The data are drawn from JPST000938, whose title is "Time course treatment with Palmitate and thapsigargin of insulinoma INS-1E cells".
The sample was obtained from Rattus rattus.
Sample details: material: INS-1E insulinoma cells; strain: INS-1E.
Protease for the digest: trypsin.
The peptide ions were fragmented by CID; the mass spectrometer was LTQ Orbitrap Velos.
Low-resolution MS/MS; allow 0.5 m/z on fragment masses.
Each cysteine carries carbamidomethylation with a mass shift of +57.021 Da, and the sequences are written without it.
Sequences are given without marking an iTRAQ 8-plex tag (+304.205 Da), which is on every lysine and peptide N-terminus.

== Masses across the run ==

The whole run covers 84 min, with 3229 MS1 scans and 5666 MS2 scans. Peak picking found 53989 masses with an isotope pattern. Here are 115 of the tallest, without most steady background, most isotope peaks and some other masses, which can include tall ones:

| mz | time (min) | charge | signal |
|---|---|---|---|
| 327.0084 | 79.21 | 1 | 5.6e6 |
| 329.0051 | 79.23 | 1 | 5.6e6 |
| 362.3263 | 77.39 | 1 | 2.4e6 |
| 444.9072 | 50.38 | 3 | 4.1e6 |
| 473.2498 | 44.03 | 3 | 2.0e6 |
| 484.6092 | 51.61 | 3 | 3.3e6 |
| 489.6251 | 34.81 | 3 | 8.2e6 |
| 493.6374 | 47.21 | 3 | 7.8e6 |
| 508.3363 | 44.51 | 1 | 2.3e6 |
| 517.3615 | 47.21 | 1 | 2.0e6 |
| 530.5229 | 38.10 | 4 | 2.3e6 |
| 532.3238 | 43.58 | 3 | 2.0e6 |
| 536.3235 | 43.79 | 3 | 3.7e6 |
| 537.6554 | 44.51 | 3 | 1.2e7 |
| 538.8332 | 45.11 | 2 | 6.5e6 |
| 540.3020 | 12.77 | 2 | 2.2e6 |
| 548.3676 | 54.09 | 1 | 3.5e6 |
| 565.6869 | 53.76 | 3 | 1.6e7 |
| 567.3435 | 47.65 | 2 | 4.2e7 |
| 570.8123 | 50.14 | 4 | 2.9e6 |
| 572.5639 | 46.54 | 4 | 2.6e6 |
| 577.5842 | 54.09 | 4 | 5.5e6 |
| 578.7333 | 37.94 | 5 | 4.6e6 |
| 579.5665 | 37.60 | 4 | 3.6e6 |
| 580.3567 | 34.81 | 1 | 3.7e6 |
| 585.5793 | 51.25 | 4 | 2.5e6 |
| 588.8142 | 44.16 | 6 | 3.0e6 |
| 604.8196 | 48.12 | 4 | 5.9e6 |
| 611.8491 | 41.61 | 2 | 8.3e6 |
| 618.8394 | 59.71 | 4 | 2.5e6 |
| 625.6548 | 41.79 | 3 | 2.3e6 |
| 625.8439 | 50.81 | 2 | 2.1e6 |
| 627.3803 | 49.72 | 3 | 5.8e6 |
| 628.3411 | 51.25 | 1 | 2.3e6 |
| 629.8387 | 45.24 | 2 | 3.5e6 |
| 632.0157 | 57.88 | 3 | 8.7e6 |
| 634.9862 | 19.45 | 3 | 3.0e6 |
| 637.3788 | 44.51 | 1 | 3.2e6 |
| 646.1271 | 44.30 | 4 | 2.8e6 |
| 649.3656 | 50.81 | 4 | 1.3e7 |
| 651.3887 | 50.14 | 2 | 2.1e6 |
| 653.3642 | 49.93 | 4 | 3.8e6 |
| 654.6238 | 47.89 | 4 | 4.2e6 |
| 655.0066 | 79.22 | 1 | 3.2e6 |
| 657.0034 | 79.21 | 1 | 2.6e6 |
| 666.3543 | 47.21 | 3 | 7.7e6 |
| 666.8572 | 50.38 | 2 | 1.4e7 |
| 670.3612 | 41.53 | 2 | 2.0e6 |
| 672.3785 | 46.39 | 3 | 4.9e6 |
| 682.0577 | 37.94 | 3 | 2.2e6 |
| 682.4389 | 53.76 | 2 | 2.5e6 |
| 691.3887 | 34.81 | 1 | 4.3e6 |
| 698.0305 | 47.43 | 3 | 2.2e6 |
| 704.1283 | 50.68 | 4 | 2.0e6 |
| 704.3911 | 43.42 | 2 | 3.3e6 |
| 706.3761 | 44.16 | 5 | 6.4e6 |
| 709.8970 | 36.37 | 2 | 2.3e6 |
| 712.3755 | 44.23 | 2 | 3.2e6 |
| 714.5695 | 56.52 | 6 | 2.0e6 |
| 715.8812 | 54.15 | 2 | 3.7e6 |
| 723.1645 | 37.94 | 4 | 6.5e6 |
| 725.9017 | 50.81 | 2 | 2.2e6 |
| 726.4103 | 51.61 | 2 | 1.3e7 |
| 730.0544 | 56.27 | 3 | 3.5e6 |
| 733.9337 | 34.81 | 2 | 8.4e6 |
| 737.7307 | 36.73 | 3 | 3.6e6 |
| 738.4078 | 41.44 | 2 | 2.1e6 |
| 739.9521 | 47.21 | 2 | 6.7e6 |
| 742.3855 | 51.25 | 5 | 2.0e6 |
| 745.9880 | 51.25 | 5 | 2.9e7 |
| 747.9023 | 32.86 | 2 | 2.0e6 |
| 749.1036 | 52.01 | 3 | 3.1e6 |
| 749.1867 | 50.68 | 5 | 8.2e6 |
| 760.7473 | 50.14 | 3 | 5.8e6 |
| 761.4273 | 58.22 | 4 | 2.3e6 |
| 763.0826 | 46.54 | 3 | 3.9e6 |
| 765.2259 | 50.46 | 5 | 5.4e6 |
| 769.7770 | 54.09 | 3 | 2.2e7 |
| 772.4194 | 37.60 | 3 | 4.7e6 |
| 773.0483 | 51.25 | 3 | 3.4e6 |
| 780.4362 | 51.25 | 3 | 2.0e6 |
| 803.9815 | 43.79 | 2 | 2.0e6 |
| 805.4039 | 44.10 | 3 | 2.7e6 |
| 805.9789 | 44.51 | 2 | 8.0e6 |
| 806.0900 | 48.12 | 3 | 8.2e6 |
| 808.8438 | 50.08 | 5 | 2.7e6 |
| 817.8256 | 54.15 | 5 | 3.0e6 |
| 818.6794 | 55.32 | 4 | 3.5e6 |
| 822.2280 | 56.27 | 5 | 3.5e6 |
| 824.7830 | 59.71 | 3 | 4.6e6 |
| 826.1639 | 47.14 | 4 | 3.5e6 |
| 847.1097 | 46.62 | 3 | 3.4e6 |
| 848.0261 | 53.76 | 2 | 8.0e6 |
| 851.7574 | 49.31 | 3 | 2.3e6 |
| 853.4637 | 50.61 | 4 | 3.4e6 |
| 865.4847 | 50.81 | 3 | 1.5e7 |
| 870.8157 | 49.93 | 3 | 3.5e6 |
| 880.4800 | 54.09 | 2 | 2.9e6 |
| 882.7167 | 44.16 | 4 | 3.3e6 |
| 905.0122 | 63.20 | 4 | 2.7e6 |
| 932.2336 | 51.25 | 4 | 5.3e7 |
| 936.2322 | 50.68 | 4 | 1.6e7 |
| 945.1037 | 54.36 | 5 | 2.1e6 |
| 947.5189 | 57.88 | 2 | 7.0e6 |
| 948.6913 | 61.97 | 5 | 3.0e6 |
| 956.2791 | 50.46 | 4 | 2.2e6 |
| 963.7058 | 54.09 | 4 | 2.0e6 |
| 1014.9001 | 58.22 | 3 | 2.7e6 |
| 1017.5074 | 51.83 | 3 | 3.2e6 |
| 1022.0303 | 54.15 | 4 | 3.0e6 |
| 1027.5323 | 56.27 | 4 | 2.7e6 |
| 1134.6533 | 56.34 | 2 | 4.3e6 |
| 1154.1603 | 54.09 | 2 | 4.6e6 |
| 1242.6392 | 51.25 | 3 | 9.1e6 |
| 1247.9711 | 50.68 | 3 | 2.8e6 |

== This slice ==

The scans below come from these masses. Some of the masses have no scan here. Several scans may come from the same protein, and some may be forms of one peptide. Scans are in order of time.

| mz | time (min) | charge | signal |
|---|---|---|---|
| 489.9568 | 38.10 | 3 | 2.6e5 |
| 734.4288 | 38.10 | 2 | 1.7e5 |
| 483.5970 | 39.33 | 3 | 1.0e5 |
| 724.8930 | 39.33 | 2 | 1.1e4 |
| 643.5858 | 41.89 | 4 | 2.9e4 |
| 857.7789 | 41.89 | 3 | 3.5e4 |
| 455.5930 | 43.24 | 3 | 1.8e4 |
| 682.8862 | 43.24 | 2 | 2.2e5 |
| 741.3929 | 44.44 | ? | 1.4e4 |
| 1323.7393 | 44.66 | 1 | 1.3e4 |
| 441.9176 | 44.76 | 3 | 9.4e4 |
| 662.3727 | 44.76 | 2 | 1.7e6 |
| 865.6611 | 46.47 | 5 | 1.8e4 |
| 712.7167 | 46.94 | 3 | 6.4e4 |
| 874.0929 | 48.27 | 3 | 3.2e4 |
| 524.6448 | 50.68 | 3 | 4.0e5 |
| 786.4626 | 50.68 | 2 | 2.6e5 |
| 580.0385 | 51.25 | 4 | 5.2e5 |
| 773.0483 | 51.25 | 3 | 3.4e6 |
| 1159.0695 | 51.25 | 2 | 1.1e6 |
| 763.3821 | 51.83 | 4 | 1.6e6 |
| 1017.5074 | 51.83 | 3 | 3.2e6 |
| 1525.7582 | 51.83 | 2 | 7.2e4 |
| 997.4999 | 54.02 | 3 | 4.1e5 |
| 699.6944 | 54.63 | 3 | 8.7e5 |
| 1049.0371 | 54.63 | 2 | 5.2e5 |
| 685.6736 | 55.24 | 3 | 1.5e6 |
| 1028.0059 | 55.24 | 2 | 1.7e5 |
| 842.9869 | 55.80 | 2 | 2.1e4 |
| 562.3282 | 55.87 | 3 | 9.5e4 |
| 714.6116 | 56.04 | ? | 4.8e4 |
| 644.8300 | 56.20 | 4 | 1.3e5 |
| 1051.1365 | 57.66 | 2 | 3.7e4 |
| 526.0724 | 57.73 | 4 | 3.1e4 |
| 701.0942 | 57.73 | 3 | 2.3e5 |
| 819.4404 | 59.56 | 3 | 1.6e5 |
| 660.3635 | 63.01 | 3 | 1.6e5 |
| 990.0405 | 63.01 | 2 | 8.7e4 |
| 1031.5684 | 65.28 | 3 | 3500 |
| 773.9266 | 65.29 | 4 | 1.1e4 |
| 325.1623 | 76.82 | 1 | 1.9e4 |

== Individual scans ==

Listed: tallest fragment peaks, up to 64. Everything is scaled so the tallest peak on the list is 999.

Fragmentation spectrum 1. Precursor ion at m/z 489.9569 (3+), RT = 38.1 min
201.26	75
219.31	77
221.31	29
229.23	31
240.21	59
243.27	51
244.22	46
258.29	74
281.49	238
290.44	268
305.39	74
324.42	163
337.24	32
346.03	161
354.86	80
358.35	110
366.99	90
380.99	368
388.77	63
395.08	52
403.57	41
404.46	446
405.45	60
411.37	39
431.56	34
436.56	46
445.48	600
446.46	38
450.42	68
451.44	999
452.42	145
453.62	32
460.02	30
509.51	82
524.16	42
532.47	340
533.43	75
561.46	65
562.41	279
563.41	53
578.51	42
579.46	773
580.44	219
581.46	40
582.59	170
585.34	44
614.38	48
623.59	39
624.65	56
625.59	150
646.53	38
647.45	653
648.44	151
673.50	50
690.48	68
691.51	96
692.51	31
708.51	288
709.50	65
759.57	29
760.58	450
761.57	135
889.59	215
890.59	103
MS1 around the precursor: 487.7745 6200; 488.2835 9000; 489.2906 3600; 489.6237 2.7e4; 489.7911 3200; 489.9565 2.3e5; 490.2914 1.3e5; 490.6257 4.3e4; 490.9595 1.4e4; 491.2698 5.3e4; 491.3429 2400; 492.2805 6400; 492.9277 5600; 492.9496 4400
Call: VQDLEQK - very strong, 99%
Source protein: Signal transducer and activator of transcription 3 (Stat3, P52631, Rattus norvegicus)
Assigned peaks: 451.44 y1; 579.46 y2; 647.45 b3; 445.48 b5++; 760.58 b4; 404.46 b1; 380.99 b4++; 532.47 b2; 708.51 y3; 562.41 y2-NH3; 290.44 y2++; 580.44 y2 13C; 889.59 b5; 324.42 b3++; 648.44 b3 13C; 452.42 y1 13C; 761.57 b4 13C; 890.59 b5 13C; 691.51 y3-NH3; 509.51 b6++; 354.86 y3++; 533.43 b2 13C; 690.48 y3-H2O; 561.46 y2-H2O; 709.50 y3 13C; 405.45 b1 13C; 563.41 y2-NH3 13C; 411.37 y4++; 692.51 y3-NH3 13C

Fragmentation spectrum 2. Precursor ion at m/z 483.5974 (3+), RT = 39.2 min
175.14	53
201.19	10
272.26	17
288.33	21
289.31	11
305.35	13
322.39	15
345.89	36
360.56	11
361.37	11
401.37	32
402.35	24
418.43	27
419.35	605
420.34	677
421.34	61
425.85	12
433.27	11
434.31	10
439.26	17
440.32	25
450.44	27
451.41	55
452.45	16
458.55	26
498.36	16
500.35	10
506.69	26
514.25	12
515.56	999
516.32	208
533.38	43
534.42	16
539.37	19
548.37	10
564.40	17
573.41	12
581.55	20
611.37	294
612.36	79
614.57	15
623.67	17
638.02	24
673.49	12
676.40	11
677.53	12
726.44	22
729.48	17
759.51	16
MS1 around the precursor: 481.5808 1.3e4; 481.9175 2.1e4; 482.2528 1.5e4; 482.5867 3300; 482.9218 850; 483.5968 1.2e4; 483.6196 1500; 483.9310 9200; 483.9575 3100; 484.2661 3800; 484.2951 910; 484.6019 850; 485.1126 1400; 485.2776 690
Call: DLPERDPFR - very strong, 99%
Source protein: U3 small nucleolar ribonucleoprotein protein IMP3 (Imp3, B2RZ12, Rattus norvegicus)
Assigned peaks: 515.56 y8++; 420.34 b1; 419.35 y3; 421.34 b1 13C; 175.14 y1; 533.38 b2; 345.89 y5++; 638.02 b8++

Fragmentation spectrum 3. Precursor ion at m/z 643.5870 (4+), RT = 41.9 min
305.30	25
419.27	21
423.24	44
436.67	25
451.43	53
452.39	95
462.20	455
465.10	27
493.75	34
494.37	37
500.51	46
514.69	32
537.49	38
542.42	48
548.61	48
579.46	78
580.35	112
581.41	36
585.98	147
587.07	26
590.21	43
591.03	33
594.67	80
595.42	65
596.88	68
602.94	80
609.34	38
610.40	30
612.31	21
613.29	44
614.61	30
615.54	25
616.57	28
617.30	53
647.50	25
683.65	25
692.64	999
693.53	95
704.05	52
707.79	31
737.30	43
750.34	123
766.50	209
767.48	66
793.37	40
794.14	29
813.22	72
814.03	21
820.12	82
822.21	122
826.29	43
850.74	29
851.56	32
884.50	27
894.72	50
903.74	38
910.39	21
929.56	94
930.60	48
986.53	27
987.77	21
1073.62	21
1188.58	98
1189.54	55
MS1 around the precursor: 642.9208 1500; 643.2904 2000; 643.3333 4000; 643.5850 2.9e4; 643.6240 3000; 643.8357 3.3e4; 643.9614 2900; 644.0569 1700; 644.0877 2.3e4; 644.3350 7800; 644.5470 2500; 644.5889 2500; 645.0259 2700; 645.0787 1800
Call: FQGEYGSDPEERPPNLK - very strong, 99%
Source protein: U3 small nucleolar RNA-associated protein 25 homolog (Utp25, Q5M9G7, Rattus norvegicus)
Assigned peaks: 692.64 y9++; 462.20 y9+++; 766.50 b4; 585.98 b8-H2O++; 750.34 y10++; 822.21 y12++; 580.35 b2; 1188.58 b8; 452.39 b1; 929.56 b5; 602.94 y13+++; 579.46 y7++; 767.48 b4 13C; 1189.54 b8 13C; 451.43 y1; 930.60 b5 13C; 903.74 y13++; 581.41 b2 13C; 986.53 b6; 1073.62 b7

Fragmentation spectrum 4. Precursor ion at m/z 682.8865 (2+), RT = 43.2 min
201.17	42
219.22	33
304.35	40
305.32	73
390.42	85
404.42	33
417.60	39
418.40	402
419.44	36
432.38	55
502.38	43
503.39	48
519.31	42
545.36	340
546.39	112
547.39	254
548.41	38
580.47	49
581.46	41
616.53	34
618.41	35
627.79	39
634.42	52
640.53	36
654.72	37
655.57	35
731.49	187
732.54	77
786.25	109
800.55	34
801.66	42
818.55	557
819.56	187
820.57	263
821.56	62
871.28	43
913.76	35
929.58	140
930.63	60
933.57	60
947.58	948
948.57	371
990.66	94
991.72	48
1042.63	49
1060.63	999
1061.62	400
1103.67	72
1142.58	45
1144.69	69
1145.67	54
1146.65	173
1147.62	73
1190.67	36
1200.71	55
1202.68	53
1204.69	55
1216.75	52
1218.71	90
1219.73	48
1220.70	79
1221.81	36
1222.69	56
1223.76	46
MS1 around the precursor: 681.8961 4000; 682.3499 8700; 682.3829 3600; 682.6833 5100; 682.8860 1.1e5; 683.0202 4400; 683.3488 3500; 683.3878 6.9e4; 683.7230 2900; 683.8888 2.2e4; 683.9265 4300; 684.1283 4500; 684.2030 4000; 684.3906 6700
Call: IESGELGLSR - very strong, 99%
Source protein: EF-hand calcium binding domain 14 (Efcab14, A0A8I5ZLM3, Rattus norvegicus)
Assigned peaks: 947.58 y9; 818.55 y8; 418.40 b1; 948.57 y9 13C; 545.36 y5; 820.57 b5; 547.39 b2; 731.49 y7; 819.56 y8 13C; 929.58 y9-H2O; 546.39 y5 13C; 990.66 b7; 390.42 a1; 732.54 y7 13C; 1103.67 b8; 821.56 b5 13C; 933.57 b6; 432.38 y4; 634.42 b3; 991.72 b7 13C; 548.41 b2 13C; 419.44 b1 13C; 1190.67 b9; 800.55 y8-H2O; 616.53 b3-H2O

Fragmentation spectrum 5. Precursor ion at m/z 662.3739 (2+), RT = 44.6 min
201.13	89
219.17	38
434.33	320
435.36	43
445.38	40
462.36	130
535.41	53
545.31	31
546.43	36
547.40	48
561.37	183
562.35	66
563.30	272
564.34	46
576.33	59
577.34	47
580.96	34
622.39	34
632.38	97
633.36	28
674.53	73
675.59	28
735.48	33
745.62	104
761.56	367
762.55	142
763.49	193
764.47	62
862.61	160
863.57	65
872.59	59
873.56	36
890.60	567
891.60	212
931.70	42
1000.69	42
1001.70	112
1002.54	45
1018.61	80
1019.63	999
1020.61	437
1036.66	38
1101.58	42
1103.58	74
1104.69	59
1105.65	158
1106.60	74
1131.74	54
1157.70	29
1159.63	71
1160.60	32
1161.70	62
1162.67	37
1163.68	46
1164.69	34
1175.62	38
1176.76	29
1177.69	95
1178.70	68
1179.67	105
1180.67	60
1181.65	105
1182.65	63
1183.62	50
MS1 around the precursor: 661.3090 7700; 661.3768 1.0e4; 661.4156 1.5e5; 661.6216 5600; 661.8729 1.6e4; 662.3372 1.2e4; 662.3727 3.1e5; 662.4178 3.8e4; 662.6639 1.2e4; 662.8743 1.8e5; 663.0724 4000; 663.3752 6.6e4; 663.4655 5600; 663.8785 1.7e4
Call: EESIVSSLR - very strong, 99%
Source protein: ADP-ribosylation factor GTPase-activating protein 3 (Arfgap3, Q4KLN7, Rattus norvegicus)
Assigned peaks: 890.60 y8; 761.56 y7; 434.33 b1; 563.30 b2; 891.60 y8 13C; 763.49 b4; 561.37 y5; 862.61 b5; 762.55 y7 13C; 462.36 y4; 745.62 b4-H2O; 632.38 b3-H2O; 1018.61 b7-H2O; 674.53 y6; 562.35 y5 13C; 863.57 b5 13C; 764.47 b4 13C; 872.59 y8-H2O; 1131.74 b8-H2O; 535.41 a2; 564.34 b2 13C; 435.36 b1 13C; 931.70 b6-H2O; 445.38 y4-NH3; 1036.66 b7; 622.39 a3; 735.48 a4; 545.31 b2-H2O; 675.59 y6 13C

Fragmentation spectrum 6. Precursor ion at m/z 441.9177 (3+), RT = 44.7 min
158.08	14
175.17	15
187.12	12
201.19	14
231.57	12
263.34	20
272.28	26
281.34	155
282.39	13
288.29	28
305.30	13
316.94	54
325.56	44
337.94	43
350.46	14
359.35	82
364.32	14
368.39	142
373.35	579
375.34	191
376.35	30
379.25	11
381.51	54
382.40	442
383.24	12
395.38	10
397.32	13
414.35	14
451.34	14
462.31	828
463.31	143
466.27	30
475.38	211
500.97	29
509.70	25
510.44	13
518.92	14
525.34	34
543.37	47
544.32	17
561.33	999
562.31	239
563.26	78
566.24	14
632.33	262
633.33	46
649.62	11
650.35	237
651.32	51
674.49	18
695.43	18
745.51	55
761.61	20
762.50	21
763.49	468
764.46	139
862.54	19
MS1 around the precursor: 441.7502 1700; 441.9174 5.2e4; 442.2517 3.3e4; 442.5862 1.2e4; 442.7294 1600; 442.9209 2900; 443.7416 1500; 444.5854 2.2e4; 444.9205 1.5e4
Same neutral mass as scan 5, at another charge and at about the same time. The peaks in common include scan 5's b4, b5, y4, y5 and y6.
Call: EESIVSSLR - very strong, 99%
Source protein: ADP-ribosylation factor GTPase-activating protein 3 (Arfgap3, Q4KLN7, Rattus norvegicus)
Assigned peaks: 561.33 y5; 462.31 y4; 373.35 b4-H2O++; 763.49 b4; 382.40 b4++; 632.33 b3-H2O; 562.31 y5 13C; 650.35 b3; 475.38 b6++; 375.34 y3; 281.34 y5++; 463.31 y4 13C; 764.46 b4 13C; 745.51 b4-H2O; 381.51 y7++; 651.32 b3 13C; 543.37 y5-H2O; 633.33 b3-H2O 13C; 337.94 y6++; 376.35 y3 13C; 466.27 b6-H2O++; 288.29 y2; 272.28 y5-H2O++; 509.70 b7-H2O++; 862.54 b5; 674.49 y6; 544.32 y5-H2O 13C

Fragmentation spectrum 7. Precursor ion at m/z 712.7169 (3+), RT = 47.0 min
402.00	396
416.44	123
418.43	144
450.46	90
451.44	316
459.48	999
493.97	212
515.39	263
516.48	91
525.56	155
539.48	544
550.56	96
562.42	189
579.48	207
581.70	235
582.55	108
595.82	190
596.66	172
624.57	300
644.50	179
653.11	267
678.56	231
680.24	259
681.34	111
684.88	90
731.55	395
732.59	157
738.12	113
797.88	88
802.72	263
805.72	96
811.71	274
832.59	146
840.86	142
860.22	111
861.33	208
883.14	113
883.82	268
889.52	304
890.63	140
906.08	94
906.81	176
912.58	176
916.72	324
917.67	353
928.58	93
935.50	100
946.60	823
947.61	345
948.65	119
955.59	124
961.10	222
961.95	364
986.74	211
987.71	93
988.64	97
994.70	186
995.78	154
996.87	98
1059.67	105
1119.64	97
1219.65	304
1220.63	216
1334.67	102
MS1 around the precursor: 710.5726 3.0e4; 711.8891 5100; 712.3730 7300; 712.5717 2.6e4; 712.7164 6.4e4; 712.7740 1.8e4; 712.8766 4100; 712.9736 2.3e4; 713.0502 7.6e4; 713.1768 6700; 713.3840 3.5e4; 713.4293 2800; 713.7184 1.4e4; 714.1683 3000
Call: LRLDDCLGGTSEVIQR - very strong, 99%
Source protein: SIN3 transcription regulator family member B (Sin3b, A0ABK0LBX2, Rattus norvegicus)
Assigned peaks: 459.48 b5++; 946.60 y9; 539.48 b6++; 402.00 b4++; 731.55 y6; 917.67 b5 or b14++; 947.61 y9 13C; 889.52 y8; 1219.65 y11; 624.57 b8++; 811.71 b12++; 653.11 b9++; 515.39 y4; 802.72 b4 or b12-H2O++; 1220.63 y11 13C; 861.33 b13++; 644.50 y5; 732.59 y6 13C; 832.59 y7; 418.43 b1; 890.63 y8 13C; 416.44 y3; 738.12 b11-H2O++; 860.22 y15++; 1059.67 y10 or b6-H2O; 1334.67 y12; 516.48 y4 13C

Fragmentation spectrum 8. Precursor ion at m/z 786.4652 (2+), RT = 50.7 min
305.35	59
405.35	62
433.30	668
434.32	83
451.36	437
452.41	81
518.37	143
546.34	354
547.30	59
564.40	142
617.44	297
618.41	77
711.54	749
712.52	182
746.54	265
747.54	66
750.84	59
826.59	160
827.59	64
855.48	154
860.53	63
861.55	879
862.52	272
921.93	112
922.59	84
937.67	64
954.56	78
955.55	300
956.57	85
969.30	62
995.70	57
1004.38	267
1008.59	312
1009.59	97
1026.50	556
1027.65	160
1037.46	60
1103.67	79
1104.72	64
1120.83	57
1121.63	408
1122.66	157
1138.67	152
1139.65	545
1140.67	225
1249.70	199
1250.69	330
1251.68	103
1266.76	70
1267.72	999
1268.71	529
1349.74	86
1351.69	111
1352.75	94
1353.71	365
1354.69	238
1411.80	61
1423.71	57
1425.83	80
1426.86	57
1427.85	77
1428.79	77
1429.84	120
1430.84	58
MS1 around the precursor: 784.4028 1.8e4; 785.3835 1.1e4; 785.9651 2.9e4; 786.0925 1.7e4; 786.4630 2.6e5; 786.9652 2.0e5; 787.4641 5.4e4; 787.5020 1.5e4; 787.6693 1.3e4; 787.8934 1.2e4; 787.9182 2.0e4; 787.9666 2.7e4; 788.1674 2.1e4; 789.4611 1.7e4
Call: QLAEDFLK - very strong, 99%
Source protein: Probable ATP-dependent RNA helicase DDX5 (Ddx5, A0A8I6G4Y3, Rattus norvegicus)
Assigned peaks: 861.55 b5; 711.54 y3; 433.30 b1; 1026.50 y6; 1139.65 y7; 451.36 y1; 1121.63 b7; 546.34 b2; 1008.59 b6; 955.55 y5; 617.44 b3; 862.52 b5 13C; 746.54 b4; 1140.67 y7 13C; 712.52 y3 13C; 826.59 y4; 1027.65 y6 13C; 518.37 a2; 564.40 y2; 956.57 y5 13C; 452.41 y1 13C; 1103.67 b7-H2O; 618.41 b3 13C; 747.54 b4 13C; 937.67 y5-H2O; 827.59 y4 13C; 405.35 a1; 547.30 b2 13C

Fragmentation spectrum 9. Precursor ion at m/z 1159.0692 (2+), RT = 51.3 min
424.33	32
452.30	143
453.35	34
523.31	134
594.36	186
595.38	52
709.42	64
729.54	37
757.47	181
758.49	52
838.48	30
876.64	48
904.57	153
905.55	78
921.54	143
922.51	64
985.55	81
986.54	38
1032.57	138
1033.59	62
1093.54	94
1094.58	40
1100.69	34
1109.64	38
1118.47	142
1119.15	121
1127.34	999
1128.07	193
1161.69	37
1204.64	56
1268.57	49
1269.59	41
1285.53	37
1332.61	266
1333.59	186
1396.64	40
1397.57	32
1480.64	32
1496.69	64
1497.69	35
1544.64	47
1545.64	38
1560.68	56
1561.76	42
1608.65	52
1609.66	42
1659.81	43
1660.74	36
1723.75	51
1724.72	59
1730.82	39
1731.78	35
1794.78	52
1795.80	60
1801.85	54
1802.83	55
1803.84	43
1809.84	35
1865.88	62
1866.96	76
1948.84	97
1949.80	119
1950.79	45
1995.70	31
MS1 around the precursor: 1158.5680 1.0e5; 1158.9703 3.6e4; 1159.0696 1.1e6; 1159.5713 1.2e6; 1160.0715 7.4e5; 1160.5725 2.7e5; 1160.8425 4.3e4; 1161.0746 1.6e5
Call: FAAYFQQGDM[+15.9949]ESNGK - very strong, 99%
Source protein: Glucose-6-phosphate isomerase (Gpi, Q6P6V0, Rattus norvegicus)
Assigned peaks: 1332.61 b9; 594.36 b3; 1333.59 b9 13C; 757.47 b4; 904.57 b5; 452.30 b1; 1032.57 b6; 523.31 b2; 985.55 y6; 905.55 b5 13C; 709.42 y4; 1865.88 y14; 1033.59 b6 13C; 1795.80 y13 13C; 1724.72 y12 13C; 1560.68 y11; 1794.78 y13; 595.38 b3 13C; 1608.65 b11; 758.49 b4 13C; 1723.75 y12; 1268.57 y9-NH3; 876.64 a5; 1561.76 y11 13C; 1609.66 b11 13C; 1269.59 y9-NH3 13C; 1396.64 y10-NH3; 986.54 y6 13C; 1285.53 y9; 729.54 a4; 1809.84 b13; 453.35 b1 13C; 1397.57 y10-NH3 13C; 424.33 a1; 838.48 y5

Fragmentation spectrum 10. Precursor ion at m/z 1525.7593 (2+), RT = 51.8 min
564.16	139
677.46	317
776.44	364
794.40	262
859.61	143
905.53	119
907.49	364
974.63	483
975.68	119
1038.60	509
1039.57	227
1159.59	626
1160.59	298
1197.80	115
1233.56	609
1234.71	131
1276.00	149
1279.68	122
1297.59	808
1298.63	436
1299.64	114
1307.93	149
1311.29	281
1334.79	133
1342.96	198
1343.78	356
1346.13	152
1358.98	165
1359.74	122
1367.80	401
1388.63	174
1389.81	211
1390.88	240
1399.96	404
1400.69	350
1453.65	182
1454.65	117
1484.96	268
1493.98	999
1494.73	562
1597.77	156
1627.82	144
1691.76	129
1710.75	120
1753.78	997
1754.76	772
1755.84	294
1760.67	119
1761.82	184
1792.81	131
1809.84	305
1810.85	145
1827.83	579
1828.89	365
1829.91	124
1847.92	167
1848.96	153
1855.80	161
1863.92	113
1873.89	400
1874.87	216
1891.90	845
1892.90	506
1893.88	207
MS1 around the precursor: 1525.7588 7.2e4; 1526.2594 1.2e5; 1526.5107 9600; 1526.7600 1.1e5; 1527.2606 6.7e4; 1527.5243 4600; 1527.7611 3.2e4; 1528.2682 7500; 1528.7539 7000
Call: TTGIVM[+15.9949]DSGDGVTHTVPIYEGYALPH - very strong, 99%
Source protein: Actin, cytoplasmic 2 (Actg1, P63259, Rattus norvegicus) (or a close relative)
Assigned peaks: 1753.78 y16; 1891.90 b16; 1297.59 b10; 1754.76 y16 13C; 1159.59 y10; 1038.60 b7; 1892.90 b16 13C; 1298.63 b10 13C; 1399.96 b24++; 1873.89 b16-H2O; 776.44 b5; 677.46 b4; 1160.59 y10 13C; 1039.57 b7 13C; 1874.87 b16-H2O 13C; 1453.65 b12; 1597.77 y14; 564.16 b3; 1792.81 b15; 1691.76 b14; 1279.68 b10-H2O; 905.53 b6-H2O; 1454.65 b12 13C; 1197.80 b20++; 1863.92 a16

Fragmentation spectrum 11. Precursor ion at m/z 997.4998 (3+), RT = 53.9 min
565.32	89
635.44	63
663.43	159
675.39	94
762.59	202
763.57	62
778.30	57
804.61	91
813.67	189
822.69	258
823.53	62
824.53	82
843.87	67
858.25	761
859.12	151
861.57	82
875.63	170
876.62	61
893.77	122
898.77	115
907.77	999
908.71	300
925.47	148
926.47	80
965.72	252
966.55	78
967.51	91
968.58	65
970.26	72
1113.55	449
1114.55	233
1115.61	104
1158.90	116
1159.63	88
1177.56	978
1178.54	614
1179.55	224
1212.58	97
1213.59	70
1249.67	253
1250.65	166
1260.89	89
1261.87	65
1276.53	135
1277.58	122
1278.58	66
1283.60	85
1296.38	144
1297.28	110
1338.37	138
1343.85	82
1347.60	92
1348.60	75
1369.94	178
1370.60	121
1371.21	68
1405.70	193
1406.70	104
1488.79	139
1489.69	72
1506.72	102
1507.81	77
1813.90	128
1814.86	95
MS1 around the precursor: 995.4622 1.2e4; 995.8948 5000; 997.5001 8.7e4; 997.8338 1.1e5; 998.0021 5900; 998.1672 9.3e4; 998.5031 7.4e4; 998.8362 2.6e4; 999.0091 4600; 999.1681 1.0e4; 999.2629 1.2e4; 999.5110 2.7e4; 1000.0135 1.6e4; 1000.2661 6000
Call: TTGVVLDSGDGVTHAVPIYEGFAM[+15.9949]PH - moderate, 80%; alternatively TTGVVLDSGDGVTHAVPIYEGFAMP[+15.9949]H - very weak, 10%; alternatively TTGVVLDSGDGVTHAVPIYEGFAMPH[+15.9949] - very weak, 5%
Source protein: Beta-centractin (Actr1b, B2RYJ7, Rattus norvegicus)
Assigned peaks under the best match: 907.77 b16++; 1177.56 y10; 858.25 b15++; 1178.54 y10 13C; 822.69 b14++; 1249.67 b10; 762.59 b5; 1405.70 b12; 813.67 b14-H2O++; 1369.94 b24++; 875.63 b6; 1250.65 b10 13C; 663.43 b4; 1296.38 b23++; 1488.79 b13-H2O; 1276.53 y11; 1813.90 b16; 1277.58 y11 13C; 1158.90 b20++; 898.77 b16-H2O++; 1406.70 b12 13C; 1506.72 b13; 1814.86 b16 13C; 675.39 y6; 1347.60 y12; 967.51 y8; 1260.89 b22++; 1159.63 y10-H2O; 1507.81 b13 13C; 1348.60 y12 13C; 1489.69 b13-H2O 13C; 968.58 y8 13C; 635.44 a4; 763.57 b5 13C; 876.62 b6 13C

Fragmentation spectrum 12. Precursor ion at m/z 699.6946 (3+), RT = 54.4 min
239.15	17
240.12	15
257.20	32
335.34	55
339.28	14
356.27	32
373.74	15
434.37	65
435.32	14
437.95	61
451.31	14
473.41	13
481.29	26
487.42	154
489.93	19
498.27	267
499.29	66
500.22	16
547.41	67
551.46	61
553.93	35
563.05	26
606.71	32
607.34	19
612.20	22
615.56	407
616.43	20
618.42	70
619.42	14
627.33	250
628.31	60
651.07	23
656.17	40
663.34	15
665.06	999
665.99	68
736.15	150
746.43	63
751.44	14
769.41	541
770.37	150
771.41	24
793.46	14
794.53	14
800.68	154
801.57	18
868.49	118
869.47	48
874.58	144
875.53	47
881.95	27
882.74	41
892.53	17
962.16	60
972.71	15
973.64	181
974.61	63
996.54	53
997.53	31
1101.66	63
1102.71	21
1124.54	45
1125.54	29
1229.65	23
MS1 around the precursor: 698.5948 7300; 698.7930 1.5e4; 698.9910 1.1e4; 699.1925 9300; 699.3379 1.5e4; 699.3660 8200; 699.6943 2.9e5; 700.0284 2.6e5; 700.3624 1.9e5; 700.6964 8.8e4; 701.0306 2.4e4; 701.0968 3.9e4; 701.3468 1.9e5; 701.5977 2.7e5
Call: ELAQQVQQVAAEYCR - very strong, 99%
Source protein: Probable ATP-dependent RNA helicase DDX5 (Ddx5, A0A8I6G4Y3, Rattus norvegicus)
Assigned peaks: 665.06 b9++; 769.41 y6; 615.56 b8++; 498.27 y3; 627.33 y4; 973.64 b6; 487.42 b6++; 800.68 b12++; 736.15 b11++; 770.37 y6 13C; 874.58 b5; 868.49 y7; 618.42 b3; 547.41 b2; 499.29 y3 13C; 434.37 b1; 974.61 b6 13C; 746.43 b4; 1101.66 b7; 551.46 b7++; 628.31 y4 13C; 962.16 b14++; 335.34 y2; 996.54 y8; 869.47 y7 13C; 875.53 b5 13C; 1124.54 y9; 553.93 y9-H2O++; 997.53 y8 13C; 1125.54 y9 13C; 881.95 b13++; 563.05 y9++; 481.29 y3-NH3; 1229.65 b8; 1102.71 b7 13C; 619.42 b3 13C; 435.32 b1 13C

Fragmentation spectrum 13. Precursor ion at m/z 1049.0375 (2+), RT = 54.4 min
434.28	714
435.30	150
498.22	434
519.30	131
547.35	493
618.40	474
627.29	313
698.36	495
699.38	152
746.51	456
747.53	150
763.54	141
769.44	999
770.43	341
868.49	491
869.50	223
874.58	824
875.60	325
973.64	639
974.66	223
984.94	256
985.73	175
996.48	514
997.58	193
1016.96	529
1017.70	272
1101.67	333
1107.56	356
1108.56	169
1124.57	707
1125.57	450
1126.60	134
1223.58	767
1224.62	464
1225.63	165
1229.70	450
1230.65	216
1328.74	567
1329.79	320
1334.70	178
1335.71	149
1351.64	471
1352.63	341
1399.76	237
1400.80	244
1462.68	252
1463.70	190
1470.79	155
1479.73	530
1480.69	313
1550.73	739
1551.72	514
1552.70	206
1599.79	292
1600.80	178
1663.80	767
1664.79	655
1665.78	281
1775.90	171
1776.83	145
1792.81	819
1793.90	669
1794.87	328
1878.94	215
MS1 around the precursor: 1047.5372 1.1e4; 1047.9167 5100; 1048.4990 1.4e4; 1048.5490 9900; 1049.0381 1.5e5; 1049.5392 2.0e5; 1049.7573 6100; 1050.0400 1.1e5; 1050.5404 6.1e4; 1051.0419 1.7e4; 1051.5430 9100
The same neutral mass as scan 12, in a different charge state and at about the same time. The peaks in common include that scan's b7, b8, y3, y4, y6, y7, y8 and y9.
Call: ELAQQVQQVAAEYCR - very strong, 99%
Source protein: Probable ATP-dependent RNA helicase DDX5 (Ddx5, A0A8I6G4Y3, Rattus norvegicus)
Assigned peaks: 769.44 y6; 874.58 b5; 1223.58 y10; 1663.80 y14; 1550.73 y13; 434.28 b1; 1124.57 y9; 1664.79 y14 13C; 973.64 b6; 1328.74 b9; 1479.73 y12; 996.48 y8; 1551.72 y13 13C; 698.36 y5; 547.35 b2; 868.49 y7; 618.40 b3; 1351.64 y11; 1224.62 y10 13C; 746.51 b4; 1229.70 b8; 1125.57 y9 13C; 498.22 y3; 770.43 y6 13C; 1352.63 y11 13C; 1101.67 b7; 875.60 b5 13C; 1329.79 b9 13C; 1480.69 y12 13C; 627.29 y4; 1599.79 b12; 1462.68 y12-NH3; 1400.80 b10 13C; 1399.76 b10; 869.50 y7 13C; 974.66 b6 13C; 1230.65 b8 13C; 997.58 y8 13C; 1463.70 y12-NH3 13C; 1334.70 y11-NH3; 1600.80 b12 13C; 1470.79 b11; 699.38 y5 13C; 435.30 b1 13C; 747.53 b4 13C; 1335.71 y11-NH3 13C; 519.30 a2

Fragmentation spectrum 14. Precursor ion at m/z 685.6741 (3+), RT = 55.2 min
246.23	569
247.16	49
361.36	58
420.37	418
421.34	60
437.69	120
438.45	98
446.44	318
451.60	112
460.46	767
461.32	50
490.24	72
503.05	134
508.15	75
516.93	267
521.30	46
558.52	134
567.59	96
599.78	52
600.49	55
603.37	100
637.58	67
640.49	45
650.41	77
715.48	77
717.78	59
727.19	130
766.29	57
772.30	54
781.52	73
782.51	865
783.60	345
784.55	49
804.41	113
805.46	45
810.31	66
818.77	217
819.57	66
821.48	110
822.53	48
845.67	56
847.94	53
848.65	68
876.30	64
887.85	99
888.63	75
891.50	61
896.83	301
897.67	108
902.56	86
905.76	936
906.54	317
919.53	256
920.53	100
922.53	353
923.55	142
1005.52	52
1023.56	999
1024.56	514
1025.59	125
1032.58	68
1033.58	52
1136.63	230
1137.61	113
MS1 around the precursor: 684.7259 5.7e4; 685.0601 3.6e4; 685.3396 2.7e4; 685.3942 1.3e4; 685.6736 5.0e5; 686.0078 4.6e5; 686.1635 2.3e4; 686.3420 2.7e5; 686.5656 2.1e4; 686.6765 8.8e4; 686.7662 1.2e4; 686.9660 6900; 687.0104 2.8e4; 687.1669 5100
Call: DTFNHLTTW[+31.9898]LEDAR - strong, 90%
Source protein: Ras-related protein Rab-2A (Rab2a, P05712, Rattus norvegicus)
Assigned peaks: 1023.56 y8; 905.76 b12++; 782.51 b4; 460.46 b5++; 246.23 y2; 1024.56 y8 13C; 420.37 b1; 922.53 y7; 516.93 b6++; 919.53 b5; 1136.63 y9; 818.77 y13++; 923.55 y7 13C; 558.52 b7-H2O++; 727.19 b9++; 1137.61 y9 13C; 804.41 y6-NH3; 821.48 y6; 603.37 y5; 920.53 b5 13C; 567.59 b7++; 902.56 b5-NH3; 650.41 b3-H2O; 490.24 y4; 1032.58 b6; 637.58 y10++; 891.50 a5; 421.34 b1 13C; 361.36 y3; 847.94 b11++; 1005.52 y8-H2O; 1033.58 b6 13C; 822.53 y6 13C; 521.30 b2; 805.46 y6-NH3 13C; 640.49 a3

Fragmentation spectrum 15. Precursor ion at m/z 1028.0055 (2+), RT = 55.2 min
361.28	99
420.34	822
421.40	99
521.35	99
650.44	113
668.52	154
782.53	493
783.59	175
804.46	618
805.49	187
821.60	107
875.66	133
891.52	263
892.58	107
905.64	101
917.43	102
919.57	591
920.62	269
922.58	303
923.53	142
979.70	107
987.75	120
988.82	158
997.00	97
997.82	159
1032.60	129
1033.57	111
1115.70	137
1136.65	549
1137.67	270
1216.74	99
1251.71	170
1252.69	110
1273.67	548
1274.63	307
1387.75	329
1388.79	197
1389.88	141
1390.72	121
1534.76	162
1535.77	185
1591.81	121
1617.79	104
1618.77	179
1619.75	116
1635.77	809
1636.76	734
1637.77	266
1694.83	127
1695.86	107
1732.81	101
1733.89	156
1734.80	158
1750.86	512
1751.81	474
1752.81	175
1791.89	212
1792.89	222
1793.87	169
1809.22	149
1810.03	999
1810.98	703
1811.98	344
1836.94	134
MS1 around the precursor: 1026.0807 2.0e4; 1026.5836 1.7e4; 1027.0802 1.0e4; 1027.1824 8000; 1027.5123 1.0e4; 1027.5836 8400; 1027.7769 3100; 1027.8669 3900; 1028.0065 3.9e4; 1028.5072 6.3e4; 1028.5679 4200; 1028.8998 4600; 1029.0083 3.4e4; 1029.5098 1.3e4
Same neutral mass as scan 14, in a different charge state and at about the same time. Recurring here: scan 14's b4, b5, b6, b12++, y3, y6, y7 and y9.
Call: DTFNHLTTW[+31.9898]LEDAR - strong, 85%
Source protein: Ras-related protein Rab-2A (Rab2a, P05712, Rattus norvegicus)
Assigned peaks: 1810.03 b12; 420.34 b1; 1635.77 y13; 1636.76 y13 13C; 1810.98 b12 13C; 804.46 y6-NH3; 919.57 b5; 1136.65 y9; 1273.67 y10; 782.53 b4; 1387.75 y11; 1274.63 y10 13C; 922.58 y7; 1137.67 y9 13C; 920.62 b5 13C; 891.52 a5; 1791.89 b12-H2O; 1388.79 y11 13C; 805.49 y6-NH3 13C; 1535.77 y12 13C; 1618.77 y13-NH3; 783.59 b4 13C; 1534.76 y12; 668.52 b3; 923.53 y7 13C; 1115.70 b7-H2O; 1032.60 b6; 1694.83 b11; 1619.75 y13-NH3 13C; 650.44 b3-H2O; 1695.86 b11 13C; 821.60 y6; 1617.79 y13-H2O; 905.64 b12++; 421.40 b1 13C; 521.35 b2; 1216.74 b8-H2O; 361.28 y3

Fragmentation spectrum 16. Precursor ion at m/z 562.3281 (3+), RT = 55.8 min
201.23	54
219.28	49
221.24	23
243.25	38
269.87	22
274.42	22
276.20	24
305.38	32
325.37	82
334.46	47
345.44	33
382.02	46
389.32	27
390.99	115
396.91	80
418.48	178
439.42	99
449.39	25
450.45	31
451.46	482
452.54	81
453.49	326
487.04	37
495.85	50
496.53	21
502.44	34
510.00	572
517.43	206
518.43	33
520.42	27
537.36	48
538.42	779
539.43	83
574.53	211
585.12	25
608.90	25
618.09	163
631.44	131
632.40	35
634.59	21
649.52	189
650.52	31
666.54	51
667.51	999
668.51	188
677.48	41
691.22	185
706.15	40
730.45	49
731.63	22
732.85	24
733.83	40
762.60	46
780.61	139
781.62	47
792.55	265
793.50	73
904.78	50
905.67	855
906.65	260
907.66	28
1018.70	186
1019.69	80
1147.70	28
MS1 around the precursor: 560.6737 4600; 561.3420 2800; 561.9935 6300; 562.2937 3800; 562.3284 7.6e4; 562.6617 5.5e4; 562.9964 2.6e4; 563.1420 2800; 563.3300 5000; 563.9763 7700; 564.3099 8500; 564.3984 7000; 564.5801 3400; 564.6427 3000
Call: IVCDLIESK - very strong, 99%
Source protein: Unconventional myosin-Ie (Myo1e, Q63356, Rattus norvegicus)
Assigned peaks: 667.51 y3; 905.67 b5; 538.42 y2; 510.00 b6++; 451.46 y1; 453.49 b5++; 792.55 b4; 906.65 b5 13C; 574.53 b7++; 517.43 b2; 649.52 a3 or y3-H2O; 668.51 y3 13C; 1018.70 b6; 418.48 b1; 618.09 b8++; 780.61 y4; 390.99 y4++; 539.43 y2 13C; 452.54 y1 13C; 1019.69 b6 13C; 396.91 b4++; 793.50 b4 13C; 781.62 y4 13C; 334.46 y3++; 762.60 y4-H2O; 677.48 b3; 518.43 b2 13C; 1147.70 b7; 520.42 y2-H2O; 585.12 y7++; 608.90 b8-H2O++; 269.87 y2++; 634.59 y8++

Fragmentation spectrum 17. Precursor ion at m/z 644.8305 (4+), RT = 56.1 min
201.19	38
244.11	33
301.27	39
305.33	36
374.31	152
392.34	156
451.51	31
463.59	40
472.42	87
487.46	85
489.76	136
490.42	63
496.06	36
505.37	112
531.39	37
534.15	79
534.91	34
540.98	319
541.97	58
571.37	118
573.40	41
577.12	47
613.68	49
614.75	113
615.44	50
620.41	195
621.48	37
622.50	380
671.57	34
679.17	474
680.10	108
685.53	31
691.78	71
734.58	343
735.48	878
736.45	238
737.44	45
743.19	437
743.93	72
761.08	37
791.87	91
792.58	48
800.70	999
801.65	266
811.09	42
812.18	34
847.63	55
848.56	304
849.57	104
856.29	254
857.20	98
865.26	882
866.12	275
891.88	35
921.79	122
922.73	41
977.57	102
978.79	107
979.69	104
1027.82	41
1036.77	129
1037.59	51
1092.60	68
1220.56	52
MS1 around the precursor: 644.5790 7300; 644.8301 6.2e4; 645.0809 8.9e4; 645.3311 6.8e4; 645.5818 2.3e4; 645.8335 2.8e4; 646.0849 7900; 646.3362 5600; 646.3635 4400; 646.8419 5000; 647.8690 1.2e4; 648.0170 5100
Call: SIDDLEDQLYHQLEQNRR - very strong, 99%
Source protein: Isoform 3 of Tropomyosin alpha-1 chain (Tpm1, P04692-3, Rattus norvegicus)
Assigned peaks: 800.70 y12++; 865.26 y13++; 735.48 b4; 679.17 y10++; 743.19 y11++; 622.50 y9++; 540.98 y8++; 848.56 b5; 736.45 b4 13C; 620.41 b3; 392.34 b1; 1036.77 y16++; 921.79 y14++; 571.37 y13-H2O+++ or y13-NH3+++; 614.75 y14+++; 505.37 b2; 849.57 b5 13C; 977.57 b6; 472.42 y7++; 487.46 b2-H2O; 1092.60 b7; 1220.56 b8; 573.40 y4; 621.48 b3 13C

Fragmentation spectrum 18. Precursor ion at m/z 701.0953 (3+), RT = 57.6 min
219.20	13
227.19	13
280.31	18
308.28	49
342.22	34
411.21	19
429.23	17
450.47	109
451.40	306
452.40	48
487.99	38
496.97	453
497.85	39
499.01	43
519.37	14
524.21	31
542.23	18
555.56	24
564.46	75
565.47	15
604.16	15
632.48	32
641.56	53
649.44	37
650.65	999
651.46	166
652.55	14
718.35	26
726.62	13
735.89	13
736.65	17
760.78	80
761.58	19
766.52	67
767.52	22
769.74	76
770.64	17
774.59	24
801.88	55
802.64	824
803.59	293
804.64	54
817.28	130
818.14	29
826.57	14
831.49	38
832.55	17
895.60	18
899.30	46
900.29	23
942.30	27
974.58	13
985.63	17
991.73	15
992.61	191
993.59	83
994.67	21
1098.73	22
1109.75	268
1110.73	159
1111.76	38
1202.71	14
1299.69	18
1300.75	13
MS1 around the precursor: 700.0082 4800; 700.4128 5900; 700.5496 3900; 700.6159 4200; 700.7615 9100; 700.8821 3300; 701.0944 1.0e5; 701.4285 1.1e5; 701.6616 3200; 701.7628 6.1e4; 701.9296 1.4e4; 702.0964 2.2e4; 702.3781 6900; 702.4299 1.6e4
Call: TLLGLPPLPEDSIK - very strong, 99%
Source protein: Striatin-interacting protein 1 (Strip1, G3V8E2, Rattus norvegicus)
Assigned peaks: 650.65 y9++; 802.64 b5; 496.97 y6++; 451.40 y1; 803.59 b5 13C; 1109.75 b8; 992.61 y6; 651.46 y3; 1110.73 b8 13C; 817.28 b13-H2O++; 450.47 b6++; 993.59 y6 13C; 760.78 b12-H2O++; 769.74 b12++; 564.46 y2; 766.52 y4; 641.56 y9-H2O++; 452.40 y1 13C; 499.01 b7++; 632.48 b3; 555.56 b8++; 774.59 a5; 767.52 y4 13C; 565.47 y2 13C; 1202.71 y8; 652.55 y3 13C

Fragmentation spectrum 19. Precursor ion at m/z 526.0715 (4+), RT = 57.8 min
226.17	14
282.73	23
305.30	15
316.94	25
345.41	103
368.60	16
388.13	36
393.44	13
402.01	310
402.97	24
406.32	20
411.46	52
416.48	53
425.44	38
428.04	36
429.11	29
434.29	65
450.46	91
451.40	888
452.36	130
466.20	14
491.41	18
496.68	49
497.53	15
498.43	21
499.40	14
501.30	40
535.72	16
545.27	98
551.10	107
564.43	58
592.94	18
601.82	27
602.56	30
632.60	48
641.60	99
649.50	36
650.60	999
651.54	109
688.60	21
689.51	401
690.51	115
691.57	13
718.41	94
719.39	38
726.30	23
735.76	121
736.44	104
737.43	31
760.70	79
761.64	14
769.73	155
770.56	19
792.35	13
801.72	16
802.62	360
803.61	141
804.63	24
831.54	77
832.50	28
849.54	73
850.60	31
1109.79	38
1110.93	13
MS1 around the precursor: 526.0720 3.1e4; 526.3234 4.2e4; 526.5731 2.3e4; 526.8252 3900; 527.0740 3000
The same neutral mass as scan 18, in a different charge state and at about the same time. Shared peaks include that scan's b5, b6++, b8, b12++, y1, y2, y3 and y9++.
Call: TLLGLPPLPEDSIK - very strong, 99%
Source protein: Striatin-interacting protein 1 (Strip1, G3V8E2, Rattus norvegicus)
Assigned peaks: 650.60 y9++; 451.40 y1; 689.51 b4; 802.62 b5; 402.01 b5++; 769.73 b12++; 803.61 b5 13C; 452.36 y1 13C; 735.76 y11++; 690.51 b4 13C; 651.54 y3; 345.41 b4++; 641.60 y9-H2O++; 450.46 b6++; 760.70 b12-H2O++; 564.43 y2; 632.60 b3; 1109.79 b8; 282.73 y2++; 406.32 b1; 1110.93 b8 13C

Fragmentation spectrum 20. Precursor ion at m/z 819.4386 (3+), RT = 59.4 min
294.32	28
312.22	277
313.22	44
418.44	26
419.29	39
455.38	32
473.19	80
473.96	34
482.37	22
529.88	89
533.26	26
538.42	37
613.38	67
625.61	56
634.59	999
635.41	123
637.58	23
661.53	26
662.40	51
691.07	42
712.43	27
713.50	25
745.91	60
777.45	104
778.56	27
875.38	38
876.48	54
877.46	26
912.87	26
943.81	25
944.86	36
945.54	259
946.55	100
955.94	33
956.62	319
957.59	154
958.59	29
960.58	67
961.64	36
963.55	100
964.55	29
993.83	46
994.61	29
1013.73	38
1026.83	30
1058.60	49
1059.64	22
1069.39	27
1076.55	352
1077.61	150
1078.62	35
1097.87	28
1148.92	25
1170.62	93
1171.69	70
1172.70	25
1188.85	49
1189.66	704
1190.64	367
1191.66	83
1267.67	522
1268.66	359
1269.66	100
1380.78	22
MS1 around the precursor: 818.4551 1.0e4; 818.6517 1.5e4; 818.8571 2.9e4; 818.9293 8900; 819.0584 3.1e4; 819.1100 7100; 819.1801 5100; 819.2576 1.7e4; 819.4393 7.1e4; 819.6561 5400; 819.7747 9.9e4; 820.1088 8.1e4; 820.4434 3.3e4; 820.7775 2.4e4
Call: NNEDVSIIPPLFTVSVDHR - very strong, 99%
Source protein: Translocon-associated protein subunit delta (Ssr4, Q07984, Rattus norvegicus)
Assigned peaks: 634.59 y11++; 1189.66 b8; 1267.67 y11; 1190.64 b8 13C; 1268.66 y11 13C; 1076.55 b7; 312.22 y2; 945.54 b6-H2O; 1077.61 b7 13C; 777.45 b4; 963.55 b6; 946.55 b6-H2O 13C; 1170.62 y10; 960.58 y8; 613.38 y5; 876.48 b5; 662.40 b3; 1058.60 b7-H2O; 691.07 y12++; 419.29 b1; 961.64 y8 13C; 964.55 b6 13C; 712.43 y6; 778.56 b4 13C; 533.26 b2; 877.46 b5 13C; 1380.78 y12

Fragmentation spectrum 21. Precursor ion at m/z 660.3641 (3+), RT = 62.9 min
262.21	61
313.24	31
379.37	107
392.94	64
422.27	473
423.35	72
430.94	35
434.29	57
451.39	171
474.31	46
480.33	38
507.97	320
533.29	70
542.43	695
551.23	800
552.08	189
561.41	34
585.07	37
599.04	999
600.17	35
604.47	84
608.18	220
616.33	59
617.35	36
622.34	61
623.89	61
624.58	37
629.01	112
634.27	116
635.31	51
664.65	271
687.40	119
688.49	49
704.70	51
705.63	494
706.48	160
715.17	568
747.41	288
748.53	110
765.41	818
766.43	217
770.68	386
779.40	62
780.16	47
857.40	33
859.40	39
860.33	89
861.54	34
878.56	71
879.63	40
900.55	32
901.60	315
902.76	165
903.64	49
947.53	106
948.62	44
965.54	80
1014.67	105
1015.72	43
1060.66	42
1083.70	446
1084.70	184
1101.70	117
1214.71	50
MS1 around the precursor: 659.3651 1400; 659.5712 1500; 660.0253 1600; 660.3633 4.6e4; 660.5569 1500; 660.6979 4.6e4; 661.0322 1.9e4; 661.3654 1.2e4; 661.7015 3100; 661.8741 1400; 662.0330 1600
Call: EGLTPVLSLLTECSR - very strong, 99%
Source protein: Chaperone Ric-8B (Ric8b, Q80ZG0, Rattus norvegicus)
Assigned peaks: 599.04 b9-H2O++; 765.41 y6; 551.23 y4; 542.43 b8-H2O++; 715.17 b11++; 422.27 y3; 1083.70 b8-H2O; 770.68 b12-H2O++; 507.97 b7++; 901.60 b6; 747.41 y6-H2O; 664.65 b10++; 608.18 b9++; 766.43 y6 13C; 552.08 y4 13C; 1084.70 b8-H2O 13C; 451.39 b6++; 902.76 b6 13C; 687.40 b4-H2O; 1101.70 b8; 634.27 y5-H2O; 629.01 y11-H2O++; 748.53 y6-H2O 13C; 947.53 y8-H2O; 1014.67 b7; 604.47 b3; 965.54 y8; 423.35 y3 13C; 878.56 y7; 533.29 y4-H2O; 262.21 y2; 434.29 b1; 1214.71 b9; 948.62 y8-H2O 13C; 1015.72 b7 13C; 879.63 y7 13C

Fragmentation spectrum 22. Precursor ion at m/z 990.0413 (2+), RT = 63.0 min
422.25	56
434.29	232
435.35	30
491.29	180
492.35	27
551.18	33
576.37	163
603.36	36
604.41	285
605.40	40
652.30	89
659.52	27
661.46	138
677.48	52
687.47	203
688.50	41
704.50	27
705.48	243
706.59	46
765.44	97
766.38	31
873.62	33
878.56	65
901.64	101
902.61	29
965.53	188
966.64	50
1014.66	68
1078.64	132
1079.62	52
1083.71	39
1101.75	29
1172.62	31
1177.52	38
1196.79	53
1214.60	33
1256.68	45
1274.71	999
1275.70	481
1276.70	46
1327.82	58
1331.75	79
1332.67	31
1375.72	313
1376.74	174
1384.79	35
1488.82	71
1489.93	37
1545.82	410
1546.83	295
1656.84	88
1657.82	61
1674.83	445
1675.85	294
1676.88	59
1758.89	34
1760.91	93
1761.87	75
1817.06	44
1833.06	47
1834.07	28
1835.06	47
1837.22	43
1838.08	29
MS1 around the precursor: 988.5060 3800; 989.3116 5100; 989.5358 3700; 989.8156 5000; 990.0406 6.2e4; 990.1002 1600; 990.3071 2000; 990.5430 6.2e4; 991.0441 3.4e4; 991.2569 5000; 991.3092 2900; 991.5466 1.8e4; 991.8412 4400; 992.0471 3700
Same neutral mass as scan 21, in a different charge state and at about the same time. The peaks in common include that scan's b6, b7, b8, y3, y4, y6, y7 and y8.
Call: EGLTPVLSLLTECSR - very strong, 99%
Source protein: Chaperone Ric-8B (Ric8b, Q80ZG0, Rattus norvegicus)
Assigned peaks: 1274.71 y11; 1275.70 y11 13C; 1545.82 y14; 1375.72 y12; 1546.83 y14 13C; 604.41 b3; 705.48 b4; 434.29 b1; 687.47 b4-H2O; 965.53 y8; 491.29 b2; 1376.74 y12 13C; 576.37 a3; 1078.64 y9; 901.64 b6; 765.44 y6; 652.30 y5; 1488.82 y13; 1014.66 b7; 878.56 y7; 1327.82 b10; 422.25 y3; 1196.79 b9-H2O; 677.48 a4; 1079.62 y9 13C; 966.64 y8 13C; 706.59 b4 13C; 1256.68 y11-H2O; 605.40 b3 13C; 1083.71 b8-H2O; 1177.52 y10; 1489.93 y13 13C; 873.62 a6; 551.18 y4; 766.38 y6 13C; 435.35 b1 13C; 902.61 b6 13C; 1101.75 b8; 492.35 b2 13C

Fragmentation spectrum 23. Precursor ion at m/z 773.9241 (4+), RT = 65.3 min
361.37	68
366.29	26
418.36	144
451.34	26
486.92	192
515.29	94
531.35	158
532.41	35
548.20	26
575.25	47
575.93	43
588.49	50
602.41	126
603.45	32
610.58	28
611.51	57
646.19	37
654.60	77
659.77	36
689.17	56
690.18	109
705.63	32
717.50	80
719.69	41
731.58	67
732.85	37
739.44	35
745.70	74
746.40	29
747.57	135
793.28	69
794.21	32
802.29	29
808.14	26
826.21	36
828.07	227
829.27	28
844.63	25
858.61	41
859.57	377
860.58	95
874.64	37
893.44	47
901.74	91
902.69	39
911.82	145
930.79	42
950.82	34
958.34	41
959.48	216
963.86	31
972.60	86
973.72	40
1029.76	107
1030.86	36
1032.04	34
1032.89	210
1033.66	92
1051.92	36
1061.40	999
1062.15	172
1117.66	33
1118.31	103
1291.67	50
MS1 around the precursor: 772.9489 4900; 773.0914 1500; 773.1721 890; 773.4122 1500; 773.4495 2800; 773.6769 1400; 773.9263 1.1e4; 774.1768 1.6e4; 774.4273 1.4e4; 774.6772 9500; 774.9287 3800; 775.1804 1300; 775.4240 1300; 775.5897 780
Call: LLAEQLGFDFFEASAKENISVR - very strong, 99%
Source protein: Ras-related protein Rab-3B (Rab3b, Q63941, Rattus norvegicus)
Assigned peaks: 1061.40 y16++; 859.57 b5; 828.07 y12++; 959.48 y14++; 1032.89 y15++; 486.92 b6++; 531.35 b2; 418.36 b1; 602.41 b3; 690.18 y10++; 1029.76 b7; 860.58 b5 13C; 901.74 y13++; 972.60 b6 or b15++; 717.50 y6; 361.37 y3; 731.58 b4; 1291.67 b9; 588.49 y5; 1030.86 b7 13C; 532.41 b2 13C; 1117.66 y17++; 603.45 b3 13C

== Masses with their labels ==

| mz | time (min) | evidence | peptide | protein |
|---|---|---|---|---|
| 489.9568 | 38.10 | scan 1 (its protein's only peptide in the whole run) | VQDLEQK | Stat3 (rests on one peptide) |
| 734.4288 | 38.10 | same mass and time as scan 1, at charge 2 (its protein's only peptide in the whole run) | VQDLEQK | Stat3 (rests on one peptide) |
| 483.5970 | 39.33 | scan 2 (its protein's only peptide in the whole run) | DLPERDPFR | Imp3 (rests on one peptide) |
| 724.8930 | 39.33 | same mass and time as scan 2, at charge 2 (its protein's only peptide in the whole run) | DLPERDPFR | Imp3 (rests on one peptide) |
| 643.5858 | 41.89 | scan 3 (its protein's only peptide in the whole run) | FQGEYGSDPEERPPNLK | Utp25 (rests on one peptide) |
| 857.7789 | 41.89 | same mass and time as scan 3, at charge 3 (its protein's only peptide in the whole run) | FQGEYGSDPEERPPNLK | Utp25 (rests on one peptide) |
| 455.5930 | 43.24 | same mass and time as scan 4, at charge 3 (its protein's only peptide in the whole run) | IESGELGLSR | Efcab14 (rests on one peptide) |
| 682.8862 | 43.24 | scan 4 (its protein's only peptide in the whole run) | IESGELGLSR | Efcab14 (rests on one peptide) |
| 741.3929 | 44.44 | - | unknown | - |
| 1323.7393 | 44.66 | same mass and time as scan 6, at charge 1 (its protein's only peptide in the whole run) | EESIVSSLR | Arfgap3 (rests on one peptide) |
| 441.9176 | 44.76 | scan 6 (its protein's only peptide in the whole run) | EESIVSSLR | Arfgap3 (rests on one peptide) |
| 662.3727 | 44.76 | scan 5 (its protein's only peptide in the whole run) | EESIVSSLR | Arfgap3 (rests on one peptide) |
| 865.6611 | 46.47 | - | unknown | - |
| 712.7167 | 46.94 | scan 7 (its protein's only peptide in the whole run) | LRLDDCLGGTSEVIQR | Sin3b (rests on one peptide) |
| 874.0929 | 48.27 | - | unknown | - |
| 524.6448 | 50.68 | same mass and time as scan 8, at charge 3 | QLAEDFLK | Ddx5 |
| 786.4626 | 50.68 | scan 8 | QLAEDFLK | Ddx5 |
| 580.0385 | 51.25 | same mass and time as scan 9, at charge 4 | FAAYFQQGDM[+15.9949]ESNGK | Gpi |
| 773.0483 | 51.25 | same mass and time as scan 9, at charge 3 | FAAYFQQGDM[+15.9949]ESNGK | Gpi |
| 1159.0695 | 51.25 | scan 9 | FAAYFQQGDM[+15.9949]ESNGK | Gpi |
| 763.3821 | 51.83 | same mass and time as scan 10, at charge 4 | TTGIVM[+15.9949]DSGDGVTHTVPIYEGYALPH | Actg1 (or a close relative) |
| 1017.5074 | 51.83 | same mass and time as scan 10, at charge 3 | TTGIVM[+15.9949]DSGDGVTHTVPIYEGYALPH | Actg1 (or a close relative) |
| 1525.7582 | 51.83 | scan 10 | TTGIVM[+15.9949]DSGDGVTHTVPIYEGYALPH | Actg1 (or a close relative) |
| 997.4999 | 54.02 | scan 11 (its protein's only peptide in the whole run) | TTGVVLDSGDGVTHAVPIYEGFAM[+15.9949]PH (site uncertain) | Actr1b (rests on one peptide) |
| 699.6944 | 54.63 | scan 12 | ELAQQVQQVAAEYCR | Ddx5 |
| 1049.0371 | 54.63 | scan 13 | ELAQQVQQVAAEYCR | Ddx5 |
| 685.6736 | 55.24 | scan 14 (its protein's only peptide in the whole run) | DTFNHLTTW[+31.9898]LEDAR | Rab2a (rests on one peptide) |
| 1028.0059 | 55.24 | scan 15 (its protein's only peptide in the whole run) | DTFNHLTTW[+31.9898]LEDAR | Rab2a (rests on one peptide) |
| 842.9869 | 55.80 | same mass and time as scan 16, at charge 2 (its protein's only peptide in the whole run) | IVCDLIESK | Myo1e (rests on one peptide) |
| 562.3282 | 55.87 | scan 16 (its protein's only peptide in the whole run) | IVCDLIESK | Myo1e (rests on one peptide) |
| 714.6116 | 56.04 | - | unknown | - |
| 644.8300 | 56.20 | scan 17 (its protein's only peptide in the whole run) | SIDDLEDQLYHQLEQNRR | Tpm1 (rests on one peptide) |
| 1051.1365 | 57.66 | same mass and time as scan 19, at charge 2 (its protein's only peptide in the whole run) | TLLGLPPLPEDSIK | Strip1 (rests on one peptide) |
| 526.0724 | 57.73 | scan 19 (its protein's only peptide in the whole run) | TLLGLPPLPEDSIK | Strip1 (rests on one peptide) |
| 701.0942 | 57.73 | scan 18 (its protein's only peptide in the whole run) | TLLGLPPLPEDSIK | Strip1 (rests on one peptide) |
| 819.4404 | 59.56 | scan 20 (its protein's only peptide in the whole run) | NNEDVSIIPPLFTVSVDHR | Ssr4 (rests on one peptide) |
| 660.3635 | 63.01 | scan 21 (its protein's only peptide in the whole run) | EGLTPVLSLLTECSR | Ric8b (rests on one peptide) |
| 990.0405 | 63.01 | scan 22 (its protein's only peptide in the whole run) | EGLTPVLSLLTECSR | Ric8b (rests on one peptide) |
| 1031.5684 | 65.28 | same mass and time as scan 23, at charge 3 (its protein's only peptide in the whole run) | LLAEQLGFDFFEASAKENISVR | Rab3b (rests on one peptide) |
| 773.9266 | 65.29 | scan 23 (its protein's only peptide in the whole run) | LLAEQLGFDFFEASAKENISVR | Rab3b (rests on one peptide) |
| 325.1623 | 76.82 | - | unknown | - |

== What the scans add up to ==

- Scans 8, 12 and 13: 2 peptides of Probable ATP-dependent RNA helicase DDX5 (Ddx5, A0A8I6G4Y3, Rattus norvegicus). These scans cover residues 180-194 and 290-297 of its 617 residues.